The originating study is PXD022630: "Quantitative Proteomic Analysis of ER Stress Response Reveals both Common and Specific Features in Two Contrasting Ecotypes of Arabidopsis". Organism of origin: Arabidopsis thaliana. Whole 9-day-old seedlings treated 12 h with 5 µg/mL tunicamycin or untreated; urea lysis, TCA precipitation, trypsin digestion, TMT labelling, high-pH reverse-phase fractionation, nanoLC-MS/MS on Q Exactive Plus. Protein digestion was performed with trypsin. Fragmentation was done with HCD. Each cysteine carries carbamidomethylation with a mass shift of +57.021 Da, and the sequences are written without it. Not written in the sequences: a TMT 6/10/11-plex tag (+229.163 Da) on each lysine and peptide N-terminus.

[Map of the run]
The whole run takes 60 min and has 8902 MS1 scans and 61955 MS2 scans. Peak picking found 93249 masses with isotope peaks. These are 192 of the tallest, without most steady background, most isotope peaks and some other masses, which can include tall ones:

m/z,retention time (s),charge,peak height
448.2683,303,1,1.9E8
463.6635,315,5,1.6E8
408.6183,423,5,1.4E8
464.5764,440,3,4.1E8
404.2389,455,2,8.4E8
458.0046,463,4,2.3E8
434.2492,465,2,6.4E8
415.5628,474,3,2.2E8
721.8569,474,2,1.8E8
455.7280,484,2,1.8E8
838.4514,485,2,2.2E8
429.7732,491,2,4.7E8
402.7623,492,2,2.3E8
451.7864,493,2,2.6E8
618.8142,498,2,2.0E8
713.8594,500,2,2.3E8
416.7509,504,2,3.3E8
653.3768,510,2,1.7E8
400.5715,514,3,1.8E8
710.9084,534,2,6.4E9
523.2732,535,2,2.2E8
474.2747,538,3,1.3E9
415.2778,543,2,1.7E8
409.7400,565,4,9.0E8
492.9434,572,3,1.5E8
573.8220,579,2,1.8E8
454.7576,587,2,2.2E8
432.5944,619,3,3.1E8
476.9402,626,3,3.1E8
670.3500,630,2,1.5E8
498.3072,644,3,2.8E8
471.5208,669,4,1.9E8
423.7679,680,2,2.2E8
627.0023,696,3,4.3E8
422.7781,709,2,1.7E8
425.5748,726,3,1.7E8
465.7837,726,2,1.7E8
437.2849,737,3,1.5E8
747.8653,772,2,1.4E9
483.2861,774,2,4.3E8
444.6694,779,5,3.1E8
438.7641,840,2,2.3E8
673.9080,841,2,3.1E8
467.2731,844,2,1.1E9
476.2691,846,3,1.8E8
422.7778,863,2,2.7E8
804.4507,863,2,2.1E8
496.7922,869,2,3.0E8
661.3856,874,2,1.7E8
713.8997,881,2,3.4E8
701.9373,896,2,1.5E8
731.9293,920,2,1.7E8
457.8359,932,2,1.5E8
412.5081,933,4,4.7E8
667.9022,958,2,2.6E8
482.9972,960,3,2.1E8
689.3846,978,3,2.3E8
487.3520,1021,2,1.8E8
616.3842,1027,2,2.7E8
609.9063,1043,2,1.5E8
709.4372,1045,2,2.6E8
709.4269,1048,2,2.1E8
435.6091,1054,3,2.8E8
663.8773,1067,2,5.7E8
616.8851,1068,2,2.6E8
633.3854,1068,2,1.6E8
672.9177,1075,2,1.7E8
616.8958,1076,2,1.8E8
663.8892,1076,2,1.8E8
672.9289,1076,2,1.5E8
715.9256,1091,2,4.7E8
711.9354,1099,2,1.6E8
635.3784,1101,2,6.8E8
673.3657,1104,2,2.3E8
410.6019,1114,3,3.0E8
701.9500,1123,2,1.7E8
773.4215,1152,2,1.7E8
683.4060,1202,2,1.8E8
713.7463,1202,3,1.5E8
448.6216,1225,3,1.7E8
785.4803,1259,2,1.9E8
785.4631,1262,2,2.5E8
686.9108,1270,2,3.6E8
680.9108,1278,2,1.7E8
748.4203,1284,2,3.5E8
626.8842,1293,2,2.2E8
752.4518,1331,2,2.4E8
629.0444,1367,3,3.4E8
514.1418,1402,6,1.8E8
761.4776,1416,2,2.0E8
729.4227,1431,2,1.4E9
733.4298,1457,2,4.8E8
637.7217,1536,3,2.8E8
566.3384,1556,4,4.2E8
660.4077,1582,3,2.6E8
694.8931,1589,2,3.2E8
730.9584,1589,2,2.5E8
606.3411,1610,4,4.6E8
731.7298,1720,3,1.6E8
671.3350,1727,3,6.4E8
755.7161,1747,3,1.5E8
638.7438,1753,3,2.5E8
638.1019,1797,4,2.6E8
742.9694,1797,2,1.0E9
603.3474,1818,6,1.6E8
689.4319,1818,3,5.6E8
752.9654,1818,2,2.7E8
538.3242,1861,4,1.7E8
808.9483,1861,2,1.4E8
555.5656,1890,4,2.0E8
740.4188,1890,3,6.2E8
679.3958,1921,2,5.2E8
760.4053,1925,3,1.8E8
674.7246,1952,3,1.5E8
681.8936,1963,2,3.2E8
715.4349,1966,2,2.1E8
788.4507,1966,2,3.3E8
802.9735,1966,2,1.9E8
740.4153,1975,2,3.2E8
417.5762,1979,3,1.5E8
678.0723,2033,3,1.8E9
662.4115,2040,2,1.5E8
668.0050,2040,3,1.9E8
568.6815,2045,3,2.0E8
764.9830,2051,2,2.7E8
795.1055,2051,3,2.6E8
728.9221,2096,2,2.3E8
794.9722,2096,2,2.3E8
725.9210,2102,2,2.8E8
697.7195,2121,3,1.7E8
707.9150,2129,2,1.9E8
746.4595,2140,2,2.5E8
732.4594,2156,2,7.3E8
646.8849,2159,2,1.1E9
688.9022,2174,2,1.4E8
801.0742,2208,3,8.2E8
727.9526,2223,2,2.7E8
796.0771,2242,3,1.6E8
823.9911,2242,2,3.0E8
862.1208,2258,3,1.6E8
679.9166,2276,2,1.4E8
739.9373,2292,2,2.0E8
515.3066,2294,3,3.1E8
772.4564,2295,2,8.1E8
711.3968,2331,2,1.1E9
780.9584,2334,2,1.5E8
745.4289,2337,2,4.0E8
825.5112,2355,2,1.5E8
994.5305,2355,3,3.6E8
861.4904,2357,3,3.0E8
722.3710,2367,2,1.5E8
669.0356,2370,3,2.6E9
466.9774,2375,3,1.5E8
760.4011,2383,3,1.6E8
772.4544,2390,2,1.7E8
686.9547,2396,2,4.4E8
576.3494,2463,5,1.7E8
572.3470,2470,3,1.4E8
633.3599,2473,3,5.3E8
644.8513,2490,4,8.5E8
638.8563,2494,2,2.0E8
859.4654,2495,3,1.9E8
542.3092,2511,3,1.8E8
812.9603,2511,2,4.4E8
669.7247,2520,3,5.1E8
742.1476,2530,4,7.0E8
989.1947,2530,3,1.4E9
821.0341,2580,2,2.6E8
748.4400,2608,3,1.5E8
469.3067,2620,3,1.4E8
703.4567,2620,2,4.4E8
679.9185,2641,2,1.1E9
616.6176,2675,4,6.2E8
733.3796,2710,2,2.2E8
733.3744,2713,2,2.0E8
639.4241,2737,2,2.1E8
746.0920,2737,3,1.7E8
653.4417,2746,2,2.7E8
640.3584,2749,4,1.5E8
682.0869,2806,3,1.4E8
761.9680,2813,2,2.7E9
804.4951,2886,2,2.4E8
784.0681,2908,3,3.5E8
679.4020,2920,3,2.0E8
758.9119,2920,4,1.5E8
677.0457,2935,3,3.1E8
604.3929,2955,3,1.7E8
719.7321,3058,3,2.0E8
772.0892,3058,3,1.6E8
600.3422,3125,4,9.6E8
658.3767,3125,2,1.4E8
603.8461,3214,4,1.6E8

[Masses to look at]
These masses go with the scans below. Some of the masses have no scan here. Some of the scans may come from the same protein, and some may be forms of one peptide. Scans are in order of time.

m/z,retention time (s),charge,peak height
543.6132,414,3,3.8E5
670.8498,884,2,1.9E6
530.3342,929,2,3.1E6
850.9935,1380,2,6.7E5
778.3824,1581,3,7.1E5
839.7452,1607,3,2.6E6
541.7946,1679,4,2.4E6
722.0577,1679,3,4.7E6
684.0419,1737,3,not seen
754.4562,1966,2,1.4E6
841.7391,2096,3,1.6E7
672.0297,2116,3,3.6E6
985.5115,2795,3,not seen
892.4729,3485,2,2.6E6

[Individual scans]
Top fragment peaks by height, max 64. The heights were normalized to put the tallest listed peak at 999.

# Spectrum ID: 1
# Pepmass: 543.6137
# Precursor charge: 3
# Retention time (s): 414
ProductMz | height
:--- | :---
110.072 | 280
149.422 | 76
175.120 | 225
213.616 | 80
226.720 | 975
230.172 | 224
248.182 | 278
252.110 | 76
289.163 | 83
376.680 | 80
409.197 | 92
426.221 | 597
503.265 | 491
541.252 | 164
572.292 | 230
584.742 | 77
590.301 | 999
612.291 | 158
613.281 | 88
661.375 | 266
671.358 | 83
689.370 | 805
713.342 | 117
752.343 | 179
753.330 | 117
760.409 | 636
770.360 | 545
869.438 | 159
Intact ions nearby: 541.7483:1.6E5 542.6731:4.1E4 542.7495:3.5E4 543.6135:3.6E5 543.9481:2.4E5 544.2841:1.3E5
Possible sequences: {"ASDSVAVGTADHNR": 0.90}
Protein: Beta-glucosidase 23 (BGLU23, Q9SR37)
Assignments:
ion	m/z
H immonium	110.072
y1+	175.120
y3++	213.616
whole tag	230.172
int(HN)	252.110
y2+	289.163
y7-H2O++	376.680
y3-NH3+	409.197
y3+	426.221
b3+	503.265
y4+	541.252
b4-H2O+	572.292
b4+	590.301
y5+	612.291
a5+	661.375
b5-H2O+	671.358
b5+	689.370
y6+	713.342
y7-H2O+	752.343
y7-NH3+	753.330
b6+	760.409
y7+	770.360
y8+	869.438

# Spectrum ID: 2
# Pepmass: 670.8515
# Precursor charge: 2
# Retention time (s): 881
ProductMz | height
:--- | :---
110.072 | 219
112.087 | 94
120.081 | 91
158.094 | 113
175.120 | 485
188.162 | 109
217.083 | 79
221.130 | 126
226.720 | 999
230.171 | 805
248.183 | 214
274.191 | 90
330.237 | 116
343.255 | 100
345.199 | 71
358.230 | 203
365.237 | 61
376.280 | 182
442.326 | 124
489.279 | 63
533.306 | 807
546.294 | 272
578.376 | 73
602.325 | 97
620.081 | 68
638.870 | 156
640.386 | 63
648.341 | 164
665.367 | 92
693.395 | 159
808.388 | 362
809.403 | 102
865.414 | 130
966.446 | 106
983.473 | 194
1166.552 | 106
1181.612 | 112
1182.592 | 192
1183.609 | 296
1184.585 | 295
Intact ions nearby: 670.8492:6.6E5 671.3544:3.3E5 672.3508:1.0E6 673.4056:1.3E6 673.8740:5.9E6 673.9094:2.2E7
Possible sequences: {"QGMFN(deam)GTTVR": 0.99}
Protein: Glycerol-3-phosphate 2-O-acyltransferase 4 (GPAT4, Q9LMM0) (or a close relative)
Assignments:
ion	m/z
R-NH3 immonium	112.087
F immonium	120.081
y1-NH3+	158.094
y1+	175.120
whole tag	230.171
y2+	274.191
a1+	330.237
b1+	358.230
y5+	533.306
b3+	546.294
y6+	648.341
b5+	808.388
b5+ 13C	809.403
b6+	865.414
b7+	966.446
y9+	983.473

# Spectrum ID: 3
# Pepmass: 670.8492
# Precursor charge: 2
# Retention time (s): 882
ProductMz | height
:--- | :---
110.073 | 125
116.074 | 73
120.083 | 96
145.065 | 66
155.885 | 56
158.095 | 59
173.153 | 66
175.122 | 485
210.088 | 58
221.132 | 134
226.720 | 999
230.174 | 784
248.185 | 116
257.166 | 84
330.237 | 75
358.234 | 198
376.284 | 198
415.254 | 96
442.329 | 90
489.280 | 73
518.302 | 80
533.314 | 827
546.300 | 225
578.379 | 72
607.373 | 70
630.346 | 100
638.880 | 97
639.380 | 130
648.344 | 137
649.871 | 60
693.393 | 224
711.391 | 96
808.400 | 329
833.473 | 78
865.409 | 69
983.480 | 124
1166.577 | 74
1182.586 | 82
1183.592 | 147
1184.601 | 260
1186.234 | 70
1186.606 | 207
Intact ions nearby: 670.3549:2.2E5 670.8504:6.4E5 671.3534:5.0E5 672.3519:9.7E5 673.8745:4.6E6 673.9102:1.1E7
Same precursor as scan 2 and at about the same time. Shared peaks include that scan's b1+, b3+, b5+, b6+, y1+, y5+, y6+ and y9+.
Possible sequences: {"QGMFN(deam)GTTVR": 0.90}
Protein: Glycerol-3-phosphate 2-O-acyltransferase 4 (GPAT4, Q9LMM0) (or a close relative)
Assignments:
ion	m/z
F immonium	120.083
y1-NH3+	158.095
y1+	175.122
whole tag	230.174
y2-NH3+	257.166
a1+	330.237
b1+	358.234
b2+	415.254
a3+	518.302
y5+	533.314
b3+	546.300
y6+	648.344
b5+	808.400
b6+	865.409
y9+	983.480
b9+	1166.577

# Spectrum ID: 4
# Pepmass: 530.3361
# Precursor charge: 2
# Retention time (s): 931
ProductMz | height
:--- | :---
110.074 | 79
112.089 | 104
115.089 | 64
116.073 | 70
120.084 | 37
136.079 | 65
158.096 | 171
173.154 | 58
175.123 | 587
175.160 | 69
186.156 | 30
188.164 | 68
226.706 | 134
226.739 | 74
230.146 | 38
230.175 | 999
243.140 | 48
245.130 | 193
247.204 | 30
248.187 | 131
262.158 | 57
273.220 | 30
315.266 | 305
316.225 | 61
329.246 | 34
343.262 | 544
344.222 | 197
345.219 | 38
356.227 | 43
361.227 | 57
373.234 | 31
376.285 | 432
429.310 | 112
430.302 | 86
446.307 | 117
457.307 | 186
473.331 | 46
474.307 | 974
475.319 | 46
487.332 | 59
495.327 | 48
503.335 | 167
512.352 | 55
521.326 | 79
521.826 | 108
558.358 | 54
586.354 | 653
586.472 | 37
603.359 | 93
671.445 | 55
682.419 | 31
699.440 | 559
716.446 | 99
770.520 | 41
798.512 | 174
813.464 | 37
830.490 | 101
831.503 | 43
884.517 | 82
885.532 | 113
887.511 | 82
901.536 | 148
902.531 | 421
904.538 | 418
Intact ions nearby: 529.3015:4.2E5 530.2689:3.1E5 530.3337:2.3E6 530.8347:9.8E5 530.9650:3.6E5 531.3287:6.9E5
Possible sequences: {"NIELVSR": 0.30, "NLELVSR": 0.30, "NIEIVSR": 0.30}
Leucine and isoleucine cannot be told apart here.
Protein: Glycerol-3-phosphate 2-O-acyltransferase 4 (GPAT4, Q9LMM0) (or a close relative)
Assignments, taking the likeliest candidate:
ion	m/z
R-NH3 immonium	112.089
y1-NH3+	158.096
y1+	175.123
whole tag	230.175
int(IE)	243.140
y2-NH3+	245.130
y2+	262.158
a1+	316.225
b1+	344.222
b1+ 13C	345.219
int(IEL)	356.227
y3+	361.227
a2+	429.310
b2+	457.307
precursor-H2O++	521.326
precursor-NH3++	521.826
a3+	558.358
b3+	586.354
y5+	603.359
a4+	671.445
b4-NH3+	682.419
b4+	699.440
y6+	716.446
a5+	770.520
b5+	798.512

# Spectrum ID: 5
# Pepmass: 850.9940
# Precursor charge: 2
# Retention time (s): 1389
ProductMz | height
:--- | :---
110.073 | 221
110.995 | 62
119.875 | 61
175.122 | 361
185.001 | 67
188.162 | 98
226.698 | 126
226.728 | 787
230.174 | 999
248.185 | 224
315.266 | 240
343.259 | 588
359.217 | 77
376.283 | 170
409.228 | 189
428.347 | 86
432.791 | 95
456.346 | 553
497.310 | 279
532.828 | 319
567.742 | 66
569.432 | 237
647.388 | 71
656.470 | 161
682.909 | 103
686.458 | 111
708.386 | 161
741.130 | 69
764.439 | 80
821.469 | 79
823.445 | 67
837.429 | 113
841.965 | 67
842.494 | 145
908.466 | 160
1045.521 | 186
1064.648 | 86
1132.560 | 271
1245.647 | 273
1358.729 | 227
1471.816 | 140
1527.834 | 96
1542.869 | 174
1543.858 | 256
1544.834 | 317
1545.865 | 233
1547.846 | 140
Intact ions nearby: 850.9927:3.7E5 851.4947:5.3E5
Possible sequences: {"LLISHAEAVEAYR": 0.99}
Protein: Beta-glucosidase 23 (BGLU23, Q9SR37)
Assignments:
ion	m/z
H immonium	110.073
y1+	175.122
whole tag	230.174
a1+	315.266
b1+	343.259
y3+	409.228
a2+	428.347
b6++	432.791
b2+	456.346
b7++	497.310
b8++	532.828
b3+	569.432
b4+	656.470
y6+	708.386
y7+	837.429
precursor-NH3++	842.494
y8+	908.466
y9+	1045.521
b8+	1064.648
y10+	1132.560
y11+	1245.647
y12+	1358.729

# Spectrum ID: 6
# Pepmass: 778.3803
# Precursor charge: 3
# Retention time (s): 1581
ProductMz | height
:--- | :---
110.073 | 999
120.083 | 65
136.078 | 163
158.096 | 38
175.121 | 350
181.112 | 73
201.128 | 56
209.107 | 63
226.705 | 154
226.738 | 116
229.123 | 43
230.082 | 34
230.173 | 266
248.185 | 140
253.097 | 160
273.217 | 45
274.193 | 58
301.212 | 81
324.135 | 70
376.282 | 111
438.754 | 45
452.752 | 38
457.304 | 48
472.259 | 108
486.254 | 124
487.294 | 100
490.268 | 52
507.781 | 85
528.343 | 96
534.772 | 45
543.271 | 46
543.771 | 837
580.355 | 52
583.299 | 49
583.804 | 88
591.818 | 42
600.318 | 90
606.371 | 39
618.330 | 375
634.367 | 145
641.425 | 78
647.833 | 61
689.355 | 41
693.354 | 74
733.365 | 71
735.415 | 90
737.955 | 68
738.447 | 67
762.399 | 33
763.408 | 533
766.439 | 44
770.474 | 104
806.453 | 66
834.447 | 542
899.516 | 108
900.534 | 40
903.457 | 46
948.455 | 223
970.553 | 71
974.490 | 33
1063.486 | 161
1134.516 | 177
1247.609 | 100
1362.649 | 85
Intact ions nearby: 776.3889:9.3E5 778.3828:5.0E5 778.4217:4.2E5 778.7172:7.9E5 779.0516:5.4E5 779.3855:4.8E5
Possible sequences: {"AWFEAHDLADSQDGASIDR": 0.99}
Protein: Beta-glucosidase 23 (BGLU23, Q9SR37)
Assignments:
ion	m/z
H immonium	110.073
F immonium	120.083
y1-NH3+	158.096
y1+	175.121
int(AH-CO)	181.112
int(SI)	201.128
int(AH)	209.107
int(DL)	229.123
whole tag	230.173
int(HD)	253.097
a1+	273.217
b1+	301.212
int(AHD)	324.135
y4-H2O+	472.259
b6++	486.254
b2+	487.294
y4+	490.268
b7-H2O++	534.772
b7++	543.771
b8++	600.318
a3+	606.371
y6+	618.330
b3+	634.367
b10++	693.354
y7+	733.365
a4+	735.415
b4+	763.408
a5+	806.453
b5+	834.447
y9+	948.455
y10+	1063.486
y11+	1134.516
y12+	1247.609
y13+	1362.649

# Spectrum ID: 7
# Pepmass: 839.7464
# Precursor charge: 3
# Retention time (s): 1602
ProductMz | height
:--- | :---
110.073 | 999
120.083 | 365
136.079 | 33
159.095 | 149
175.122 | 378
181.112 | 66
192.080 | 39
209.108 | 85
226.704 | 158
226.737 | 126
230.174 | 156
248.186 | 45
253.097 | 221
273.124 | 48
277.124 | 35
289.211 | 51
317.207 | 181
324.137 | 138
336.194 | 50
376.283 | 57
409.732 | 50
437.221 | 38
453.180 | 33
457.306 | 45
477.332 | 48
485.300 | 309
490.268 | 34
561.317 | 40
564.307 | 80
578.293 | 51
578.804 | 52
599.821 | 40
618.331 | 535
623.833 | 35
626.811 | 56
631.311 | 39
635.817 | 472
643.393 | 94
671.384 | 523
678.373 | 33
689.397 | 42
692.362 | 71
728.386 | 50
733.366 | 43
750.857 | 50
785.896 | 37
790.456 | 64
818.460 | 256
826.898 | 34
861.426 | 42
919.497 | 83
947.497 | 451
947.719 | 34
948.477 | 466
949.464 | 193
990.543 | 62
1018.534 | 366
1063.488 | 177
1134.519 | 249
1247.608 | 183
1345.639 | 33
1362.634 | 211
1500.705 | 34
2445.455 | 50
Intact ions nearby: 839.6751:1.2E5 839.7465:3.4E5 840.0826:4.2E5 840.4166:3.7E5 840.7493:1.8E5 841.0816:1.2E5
Against scan 6, the neutral mass is about 184.10 Da heavier. Shared peaks include that scan's y1+, y4+, y6+, y7+, y10+, y11+, y12+ and y13+. Shifted by that mass: that scan's b1+ to 485.300 (b3+ here), b2+ to 671.384 (b4+ here), b3+ to 818.460 (b5+ here), b4+ to 947.497 (b6+ here), b5+ to 1018.534 (b7+ here).
Possible sequences: {"SPAWFEAHDLADSQDGASIDR": 0.99}
Protein: Beta-glucosidase 23 (BGLU23, Q9SR37)
Assignments:
ion	m/z
H immonium	110.073
F immonium	120.083
W immonium	159.095
y1+	175.122
int(AH-CO)	181.112
int(AH)	209.108
whole tag	230.174
int(HD)	253.097
y2-NH3+	273.124
int(FE)	277.124
a1+	289.211
b1+	317.207
int(AHD)	324.137
int(AHDL)	437.221
int(EAHD)	453.180
a3+	457.306
b3+	485.300
y4+	490.268
y5+	561.317
y6+	618.331
b9-H2O++	626.811
b9++	635.817
a4+	643.393
b4+	671.384
b10++	692.362
y7+	733.366
a5+	790.456
b5+	818.460
y8+	861.426
a6+	919.497
b6+	947.497
a7+	990.543
b7+	1018.534
y10+	1063.488
y11+	1134.519
y12+	1247.608
y13+	1362.634

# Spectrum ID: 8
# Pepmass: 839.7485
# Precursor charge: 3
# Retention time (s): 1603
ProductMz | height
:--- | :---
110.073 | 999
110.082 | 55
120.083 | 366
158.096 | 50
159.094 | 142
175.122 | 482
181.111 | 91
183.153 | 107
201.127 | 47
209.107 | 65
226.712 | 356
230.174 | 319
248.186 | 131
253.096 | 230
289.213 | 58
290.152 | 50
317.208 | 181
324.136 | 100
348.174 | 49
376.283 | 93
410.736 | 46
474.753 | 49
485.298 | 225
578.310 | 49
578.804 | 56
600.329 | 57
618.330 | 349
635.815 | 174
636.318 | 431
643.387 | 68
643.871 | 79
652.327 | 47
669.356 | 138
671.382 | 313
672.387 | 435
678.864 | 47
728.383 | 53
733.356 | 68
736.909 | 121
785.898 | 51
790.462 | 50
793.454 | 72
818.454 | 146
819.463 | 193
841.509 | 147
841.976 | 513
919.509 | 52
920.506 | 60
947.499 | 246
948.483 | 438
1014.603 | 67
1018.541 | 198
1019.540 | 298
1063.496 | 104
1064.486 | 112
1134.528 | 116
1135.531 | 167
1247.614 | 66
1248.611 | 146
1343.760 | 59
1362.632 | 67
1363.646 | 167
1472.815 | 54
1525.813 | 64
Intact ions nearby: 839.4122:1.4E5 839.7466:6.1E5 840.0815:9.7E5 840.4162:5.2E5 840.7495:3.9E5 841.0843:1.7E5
Same precursor as scan 7 and at about the same time. Recurring here: that scan's b9++, y1+, y6+, y7+, y10+, y11+, y12+ and y13+.
Possible sequences: {"SPAWFEAHDLADSQDGASIDR": 0.99}
Protein: Beta-glucosidase 23 (BGLU23, Q9SR37)
Assignments:
ion	m/z
H immonium	110.073
F immonium	120.083
y1-NH3+	158.096
W immonium	159.094
y1+	175.122
int(AH-CO)	181.111
int(SI)	201.127
int(AH)	209.107
whole tag	230.174
int(HD)	253.096
a1+	289.213
y2+	290.152
b1+	317.208
int(AHD)	324.136
b3+	485.298
b8++	578.310
b8++ 13C	578.804
y6-H2O+	600.329
y6+	618.330
b9++	635.815
a4+	643.387
b4+	671.382
y7+	733.356
a5+	790.462
b5+	818.454
a6+	919.509
a6+ 13C	920.506
b6+	947.499
b7+	1018.541
y10+	1063.496
y10+ 13C	1064.486
y11+	1134.528
y12+	1247.614
y13+	1362.632

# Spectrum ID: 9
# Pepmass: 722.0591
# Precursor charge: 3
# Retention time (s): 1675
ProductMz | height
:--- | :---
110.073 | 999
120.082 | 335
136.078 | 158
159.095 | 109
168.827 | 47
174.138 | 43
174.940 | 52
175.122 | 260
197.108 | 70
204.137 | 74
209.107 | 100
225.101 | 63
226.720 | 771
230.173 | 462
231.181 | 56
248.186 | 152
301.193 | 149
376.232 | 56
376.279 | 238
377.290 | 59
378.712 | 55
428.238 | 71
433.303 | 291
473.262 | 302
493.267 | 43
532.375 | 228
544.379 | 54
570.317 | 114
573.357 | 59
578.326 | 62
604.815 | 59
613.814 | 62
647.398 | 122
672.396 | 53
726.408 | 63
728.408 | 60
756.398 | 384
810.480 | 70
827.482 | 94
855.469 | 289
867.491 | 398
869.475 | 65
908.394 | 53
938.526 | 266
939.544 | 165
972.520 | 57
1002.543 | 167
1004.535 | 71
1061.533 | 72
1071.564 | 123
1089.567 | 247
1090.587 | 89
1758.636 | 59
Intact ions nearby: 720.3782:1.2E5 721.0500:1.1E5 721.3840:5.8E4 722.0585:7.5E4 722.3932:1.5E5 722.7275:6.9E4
Possible sequences: {"NEPWVFSHAGYDVGK": 0.99}
Protein: Beta-glucosidase 23 (BGLU23, Q9SR37)
Assignments:
ion	m/z
H immonium	110.073
F immonium	120.082
Y immonium	136.078
W immonium	159.095
int(SH-CO)	197.108
int(HA)	209.107
int(SH)	225.101
whole tag	230.173
y1+	376.279
y2+	433.303
b2+	473.262
y3+	532.375
b3+	570.317
b8-H2O++	604.815
b8++	613.814
y4+	647.398
a4+	728.408
b4+	756.398
y5+	810.480
a5+	827.482
b5+	855.469
y6+	867.491
y7+	938.526
y7+ 13C	939.544
b6+	1002.543
b7-H2O+	1071.564
b7+	1089.567
b7+ 13C	1090.587

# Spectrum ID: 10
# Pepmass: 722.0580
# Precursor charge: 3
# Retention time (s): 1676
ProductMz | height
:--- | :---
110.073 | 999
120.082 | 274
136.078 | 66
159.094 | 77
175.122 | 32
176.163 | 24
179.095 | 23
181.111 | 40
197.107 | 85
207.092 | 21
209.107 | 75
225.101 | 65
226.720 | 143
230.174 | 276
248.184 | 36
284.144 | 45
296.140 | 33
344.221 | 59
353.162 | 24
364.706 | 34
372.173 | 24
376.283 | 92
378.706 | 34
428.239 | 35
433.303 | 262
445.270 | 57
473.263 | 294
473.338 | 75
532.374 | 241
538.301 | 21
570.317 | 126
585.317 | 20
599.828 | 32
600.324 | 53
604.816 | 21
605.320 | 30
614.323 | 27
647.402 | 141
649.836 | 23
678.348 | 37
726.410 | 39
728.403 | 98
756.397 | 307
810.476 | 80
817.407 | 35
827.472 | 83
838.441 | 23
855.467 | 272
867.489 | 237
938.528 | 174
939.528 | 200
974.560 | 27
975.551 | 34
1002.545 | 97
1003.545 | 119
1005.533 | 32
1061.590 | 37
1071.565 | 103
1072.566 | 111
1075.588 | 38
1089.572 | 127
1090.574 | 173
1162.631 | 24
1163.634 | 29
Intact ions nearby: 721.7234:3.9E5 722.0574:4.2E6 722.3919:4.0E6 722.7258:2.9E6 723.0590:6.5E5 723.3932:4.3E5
Same precursor as scan 9 and at about the same time. The peaks in common include scan 9's b7+, y1+, y2+, y3+, y4+, y5+, y6+ and y7+.
Possible sequences: {"NEPWVFSHAGYDVGK": 0.99}
Protein: Beta-glucosidase 23 (BGLU23, Q9SR37)
Assignments:
ion	m/z
H immonium	110.073
F immonium	120.082
Y immonium	136.078
W immonium	159.094
int(HA-CO)	181.111
int(SH-CO)	197.107
int(SH-H2O)	207.092
int(HA)	209.107
int(SH)	225.101
whole tag	230.174
int(PW)	284.144
int(SHA)	296.140
b1+	344.221
int(SHAG)	353.162
int(FSH)	372.173
y1+	376.283
y2+	433.303
a2+	445.270
b2+	473.263
y3+	532.374
y8++	538.301
b3+	570.317
b8-H2O++	604.816
b8-H2O++ 13C	605.320
y4+	647.402
a4+	728.403
b4+	756.397
y5+	810.476
a5+	827.472
b5-NH3+	838.441
b5+	855.467
y6+	867.489
y7+	938.528
y7+ 13C	939.528
b6+	1002.545
b6+ 13C	1003.545
a7+	1061.590
b7-H2O+	1071.565
b7-H2O+ 13C	1072.566
y8+	1075.588
b7+	1089.572
b7+ 13C	1090.574
y9+	1162.631
y9+ 13C	1163.634

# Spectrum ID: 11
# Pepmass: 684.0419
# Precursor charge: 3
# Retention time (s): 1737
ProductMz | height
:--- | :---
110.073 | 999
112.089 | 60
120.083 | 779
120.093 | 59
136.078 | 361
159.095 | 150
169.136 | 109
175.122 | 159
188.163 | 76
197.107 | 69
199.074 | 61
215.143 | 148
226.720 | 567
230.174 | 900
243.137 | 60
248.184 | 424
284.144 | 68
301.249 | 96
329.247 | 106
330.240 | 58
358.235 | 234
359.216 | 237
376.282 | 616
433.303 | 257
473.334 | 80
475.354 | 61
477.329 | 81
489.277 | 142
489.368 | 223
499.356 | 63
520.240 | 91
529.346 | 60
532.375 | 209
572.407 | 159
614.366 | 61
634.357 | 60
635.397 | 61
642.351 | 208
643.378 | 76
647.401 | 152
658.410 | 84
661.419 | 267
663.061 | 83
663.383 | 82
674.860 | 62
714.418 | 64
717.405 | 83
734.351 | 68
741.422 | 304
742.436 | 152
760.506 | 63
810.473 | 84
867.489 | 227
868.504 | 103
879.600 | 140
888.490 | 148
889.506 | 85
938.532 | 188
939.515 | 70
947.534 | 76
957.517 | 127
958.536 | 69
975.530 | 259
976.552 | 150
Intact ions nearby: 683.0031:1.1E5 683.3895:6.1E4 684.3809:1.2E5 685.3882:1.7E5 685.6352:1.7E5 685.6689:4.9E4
Relative to scan 10, the neutral mass is about 114.05 Da lighter. The peaks in common include that scan's y1+, y2+, y3+, y4+, y5+, y6+ and y7+. Moved by the same mass: scan 10's b2+ to 359.216 (b1+ here), b4+ to 642.351 (b3+ here), b5+ to 741.422 (b4+ here), b6+ to 888.490 (b5+ here), b7+ to 975.530 (b6+ here).
Possible sequences: {"EPWVFSHAGYDVGK": 0.99}
Protein: Beta-glucosidase 23 (BGLU23, Q9SR37)
Assignments:
ion	m/z
H immonium	110.073
F immonium	120.083
Y immonium	136.078
W immonium	159.095
whole tag	230.174
int(PW)	284.144
b1+	359.216
y1+	376.282
y2+	433.303
y3+	532.375
a3+	614.366
b3+	642.351
y4+	647.401
b4+	741.422
b4+ 13C	742.436
y5+	810.473
y6+	867.489
y6+ 13C	868.504
b5+	888.490
b5+ 13C	889.506
y7+	938.532
a6+	947.534
b6-H2O+	957.517
b6-H2O+ 13C	958.536
b6+	975.530

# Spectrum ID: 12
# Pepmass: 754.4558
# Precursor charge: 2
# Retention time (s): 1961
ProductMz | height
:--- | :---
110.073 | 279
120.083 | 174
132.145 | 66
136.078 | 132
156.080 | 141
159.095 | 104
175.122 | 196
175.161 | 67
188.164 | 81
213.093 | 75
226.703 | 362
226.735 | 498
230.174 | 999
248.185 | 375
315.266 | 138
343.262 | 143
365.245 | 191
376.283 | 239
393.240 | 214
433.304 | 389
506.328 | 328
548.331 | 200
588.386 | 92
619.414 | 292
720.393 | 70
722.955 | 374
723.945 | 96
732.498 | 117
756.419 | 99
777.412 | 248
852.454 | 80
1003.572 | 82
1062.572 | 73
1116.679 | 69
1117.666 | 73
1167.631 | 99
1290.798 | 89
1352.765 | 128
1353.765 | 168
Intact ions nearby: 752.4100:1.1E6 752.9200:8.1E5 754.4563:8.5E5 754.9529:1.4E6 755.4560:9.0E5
Possible sequences: {"YLLLGGNDGK": 0.95}
Protein: Glycerol-3-phosphate 2-O-acyltransferase 4 (GPAT4, Q9LMM0) (or a close relative)
Assignments:
ion	m/z
Y immonium	136.078
whole tag	230.174
a1+	365.245
y1+	376.283
b1+	393.240
y2+	433.304
b2+	506.328
y3+	548.331
b3+	619.414
b4+	732.498

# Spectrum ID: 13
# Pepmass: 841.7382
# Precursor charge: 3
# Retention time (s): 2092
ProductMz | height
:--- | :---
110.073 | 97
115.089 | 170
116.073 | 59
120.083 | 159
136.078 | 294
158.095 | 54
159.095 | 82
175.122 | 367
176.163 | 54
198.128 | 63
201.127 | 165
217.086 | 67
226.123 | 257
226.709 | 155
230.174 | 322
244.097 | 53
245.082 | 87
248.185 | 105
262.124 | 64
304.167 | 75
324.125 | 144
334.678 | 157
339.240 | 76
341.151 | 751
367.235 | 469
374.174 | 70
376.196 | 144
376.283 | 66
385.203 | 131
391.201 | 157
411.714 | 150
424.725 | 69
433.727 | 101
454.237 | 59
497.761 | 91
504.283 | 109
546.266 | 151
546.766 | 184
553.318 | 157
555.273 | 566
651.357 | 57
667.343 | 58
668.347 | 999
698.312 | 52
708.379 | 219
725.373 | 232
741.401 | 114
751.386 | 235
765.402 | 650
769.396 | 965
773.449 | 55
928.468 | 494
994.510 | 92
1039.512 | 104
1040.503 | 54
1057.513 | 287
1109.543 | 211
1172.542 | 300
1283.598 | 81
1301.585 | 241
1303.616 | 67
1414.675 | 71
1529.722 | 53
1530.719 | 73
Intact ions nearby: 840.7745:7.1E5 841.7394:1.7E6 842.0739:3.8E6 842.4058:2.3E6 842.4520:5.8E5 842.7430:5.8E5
Possible sequences: {"HWDTPQDLEDEYGGFLSER": 0.99}
Protein: Beta-glucosidase 23 (BGLU23, Q9SR37)
Assignments:
ion	m/z
H immonium	110.073
F immonium	120.083
Y immonium	136.078
y1-NH3+	158.095
W immonium	159.095
y1+	175.122
int(PQ-CO)	198.128
int(LS)	201.127
int(DT)	217.086
int(PQ)	226.123
whole tag	230.174
int(QD)	244.097
int(ED)	245.082
int(GGF)	262.124
y2+	304.167
b3++	334.678
a1+	339.240
int(PQD)	341.151
b1+	367.235
y3-NH3+	374.174
b4-H2O++	376.196
b4++	385.203
y3+	391.201
b5-H2O++	424.725
b5++	433.727
int(PQDL)	454.237
b6++	497.761
y4+	504.283
b7-H2O++	546.266
b7-NH3++	546.766
b2+	553.318
b7++	555.273
y5+	651.357
b3+	668.347
int(PQDLED)	698.312
y6+	708.379
a4+	741.401
b4-H2O+	751.386
y7+	765.402
b4+	769.396
y8+	928.468
b6+	994.510
y9-H2O+	1039.512
y9-H2O+ 13C	1040.503
y9+	1057.513
b7+	1109.543
y10+	1172.542
y11+	1301.585
y12+	1414.675

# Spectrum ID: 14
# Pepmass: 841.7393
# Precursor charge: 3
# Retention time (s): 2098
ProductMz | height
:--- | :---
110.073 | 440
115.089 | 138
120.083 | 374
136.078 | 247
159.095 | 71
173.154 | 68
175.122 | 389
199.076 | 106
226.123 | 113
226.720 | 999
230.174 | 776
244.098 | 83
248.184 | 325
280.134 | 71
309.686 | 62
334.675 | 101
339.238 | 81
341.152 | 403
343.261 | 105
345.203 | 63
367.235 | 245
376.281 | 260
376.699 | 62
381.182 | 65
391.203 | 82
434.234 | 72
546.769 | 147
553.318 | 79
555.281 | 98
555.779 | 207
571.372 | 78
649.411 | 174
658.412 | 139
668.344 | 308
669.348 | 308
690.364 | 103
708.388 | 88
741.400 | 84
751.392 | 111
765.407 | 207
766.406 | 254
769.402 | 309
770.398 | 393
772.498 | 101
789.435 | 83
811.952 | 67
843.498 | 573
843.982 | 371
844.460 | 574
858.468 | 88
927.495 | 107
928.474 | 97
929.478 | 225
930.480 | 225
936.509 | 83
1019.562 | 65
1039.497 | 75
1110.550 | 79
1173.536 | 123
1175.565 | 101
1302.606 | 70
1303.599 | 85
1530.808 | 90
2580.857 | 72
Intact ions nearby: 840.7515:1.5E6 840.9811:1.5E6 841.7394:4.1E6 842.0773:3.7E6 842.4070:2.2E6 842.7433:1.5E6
Same precursor as scan 13 and at about the same time. Shared peaks include scan 13's b3++, b4+, b7++, y1+, y3+, y6+, y7+ and y8+.
Possible sequences: {"HWDTPQDLEDEYGGFLSER": 0.99}
Protein: Beta-glucosidase 23 (BGLU23, Q9SR37)
Assignments:
ion	m/z
H immonium	110.073
F immonium	120.083
Y immonium	136.078
W immonium	159.095
y1+	175.122
whole tag	230.174
b3++	334.675
a1+	339.238
int(PQD)	341.152
b1+	367.235
y3+	391.203
b7-NH3++	546.769
b2+	553.318
b7++	555.281
b3+	668.344
y6-H2O+	690.364
y6+	708.388
a4+	741.400
b4-H2O+	751.392
y7+	765.407
b4+	769.402
y8+	928.474
y9-H2O+	1039.497
b17++	1110.550

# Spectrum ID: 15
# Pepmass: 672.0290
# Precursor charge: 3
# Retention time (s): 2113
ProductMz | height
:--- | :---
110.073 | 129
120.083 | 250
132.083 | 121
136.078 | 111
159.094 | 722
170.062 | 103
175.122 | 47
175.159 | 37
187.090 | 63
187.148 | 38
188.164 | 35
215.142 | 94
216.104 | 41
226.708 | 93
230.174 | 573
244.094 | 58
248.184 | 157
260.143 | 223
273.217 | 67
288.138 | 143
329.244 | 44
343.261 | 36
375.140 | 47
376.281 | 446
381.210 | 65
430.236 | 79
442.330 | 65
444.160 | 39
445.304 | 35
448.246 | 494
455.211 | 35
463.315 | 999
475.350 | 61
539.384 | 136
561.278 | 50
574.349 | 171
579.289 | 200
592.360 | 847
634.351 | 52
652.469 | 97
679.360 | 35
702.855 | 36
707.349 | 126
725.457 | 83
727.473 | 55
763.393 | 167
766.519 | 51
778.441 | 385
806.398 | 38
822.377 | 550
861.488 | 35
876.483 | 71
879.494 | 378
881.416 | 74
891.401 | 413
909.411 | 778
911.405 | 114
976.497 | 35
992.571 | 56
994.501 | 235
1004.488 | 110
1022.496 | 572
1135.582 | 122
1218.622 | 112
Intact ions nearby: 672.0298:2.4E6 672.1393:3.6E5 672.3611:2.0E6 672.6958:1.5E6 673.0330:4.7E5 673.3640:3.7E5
Possible sequences: {"W(diox)MQDSLITWESK": 0.90}
Protein: Beta-glucosidase 23 (BGLU23, Q9SR37)
Assignments:
ion	m/z
W immonium	159.094
int(IT-CO)	187.148
int(IT)	215.142
int(QD-CO)	216.104
whole tag	230.174
int(QD)	244.094
int(TW-CO)	260.143
int(TW)	288.138
int(MQD)	375.140
y1+	376.281
y4-NH3++	381.210
y2-H2O+	445.304
b1+	448.246
y2+	463.315
b2-H2O+	561.278
y3-H2O+	574.349
b2+	579.289
y3+	592.360
a3+	679.360
b3+	707.349
y4+	778.441
b4+	822.377
y5+	879.494
a5+	881.416
b5-H2O+	891.401
b5+	909.411
y6+	992.571
a6+	994.501
b6-H2O+	1004.488
b6+	1022.496
b7+	1135.582
b8-H2O+	1218.622

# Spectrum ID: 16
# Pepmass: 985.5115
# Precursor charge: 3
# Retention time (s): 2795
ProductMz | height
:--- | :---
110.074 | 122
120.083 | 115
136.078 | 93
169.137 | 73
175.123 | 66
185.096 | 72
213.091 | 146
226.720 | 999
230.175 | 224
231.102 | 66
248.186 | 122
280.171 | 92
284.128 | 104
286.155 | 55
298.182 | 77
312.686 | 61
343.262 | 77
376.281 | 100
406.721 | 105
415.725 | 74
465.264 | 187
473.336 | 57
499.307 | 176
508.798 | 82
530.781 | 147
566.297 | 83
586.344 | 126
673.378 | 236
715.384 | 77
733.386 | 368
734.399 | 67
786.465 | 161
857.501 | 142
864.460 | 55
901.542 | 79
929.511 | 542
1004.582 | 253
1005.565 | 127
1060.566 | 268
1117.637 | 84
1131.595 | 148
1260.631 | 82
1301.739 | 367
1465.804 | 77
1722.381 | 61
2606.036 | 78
Possible sequences: {"IECTPVMAETEYPSIFAISSPVQR": 0.99}
Protein: 187-kDa microtubule-associated protein AIR9 (AIR9, F4IIU4)
Assignments:
ion	m/z
F immonium	120.083
Y immonium	136.078
y1+	175.123
int(PS)	185.096
int(ET-H2O)	213.091
whole tag	230.175
int(ET)	231.102
int(TPV-H2O)	280.171
y2-NH3+	286.155
int(TPV)	298.182
b1+	343.262
y4+	499.307
y5+	586.344
y6+	673.378
b4-H2O+	715.384
b4+	733.386
b4+ 13C	734.399
y7+	786.465
y8+	857.501
b6+	929.511
y9+	1004.582
b7+	1060.566
y10+	1117.637
b8+	1131.595
b9+	1260.631
y12+	1301.739

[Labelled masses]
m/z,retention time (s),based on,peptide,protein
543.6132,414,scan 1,ASDSVAVGTADHNR,BGLU23
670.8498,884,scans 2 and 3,QGMFN(deam)GTTVR,GPAT4 (or a close relative)
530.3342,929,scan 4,NIELVSR (I or L uncertain),GPAT4 (or a close relative)
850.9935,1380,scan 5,LLISHAEAVEAYR,BGLU23
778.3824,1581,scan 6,AWFEAHDLADSQDGASIDR,BGLU23
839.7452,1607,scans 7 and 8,SPAWFEAHDLADSQDGASIDR,BGLU23
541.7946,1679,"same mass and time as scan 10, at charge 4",NEPWVFSHAGYDVGK,BGLU23
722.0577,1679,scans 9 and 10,NEPWVFSHAGYDVGK,BGLU23
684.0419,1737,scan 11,EPWVFSHAGYDVGK,BGLU23
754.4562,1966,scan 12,YLLLGGNDGK,GPAT4 (or a close relative)
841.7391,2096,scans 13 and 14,HWDTPQDLEDEYGGFLSER,BGLU23
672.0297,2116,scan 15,W(diox)MQDSLITWESK,BGLU23
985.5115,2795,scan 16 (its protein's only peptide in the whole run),IECTPVMAETEYPSIFAISSPVQR,AIR9 (rests on one peptide)
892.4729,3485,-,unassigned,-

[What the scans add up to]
- Scans 1, 5, 6, 7, 8, 9, 10, 11, 13, 14 and 15: 8 peptides of Beta-glucosidase 23 (BGLU23, Q9SR37). These scans cover residues 157-175, 202-216, 246-258, 273-293, 364-375 and 427-440 of its 524 residues.
- Scans 2, 3, 4 and 12: 3 peptides of Glycerol-3-phosphate 2-O-acyltransferase 4 (GPAT4, Q9LMM0). These scans cover residues 93-99, 407-416 and 483-492 of its 503 residues. Each could also come from a close relative.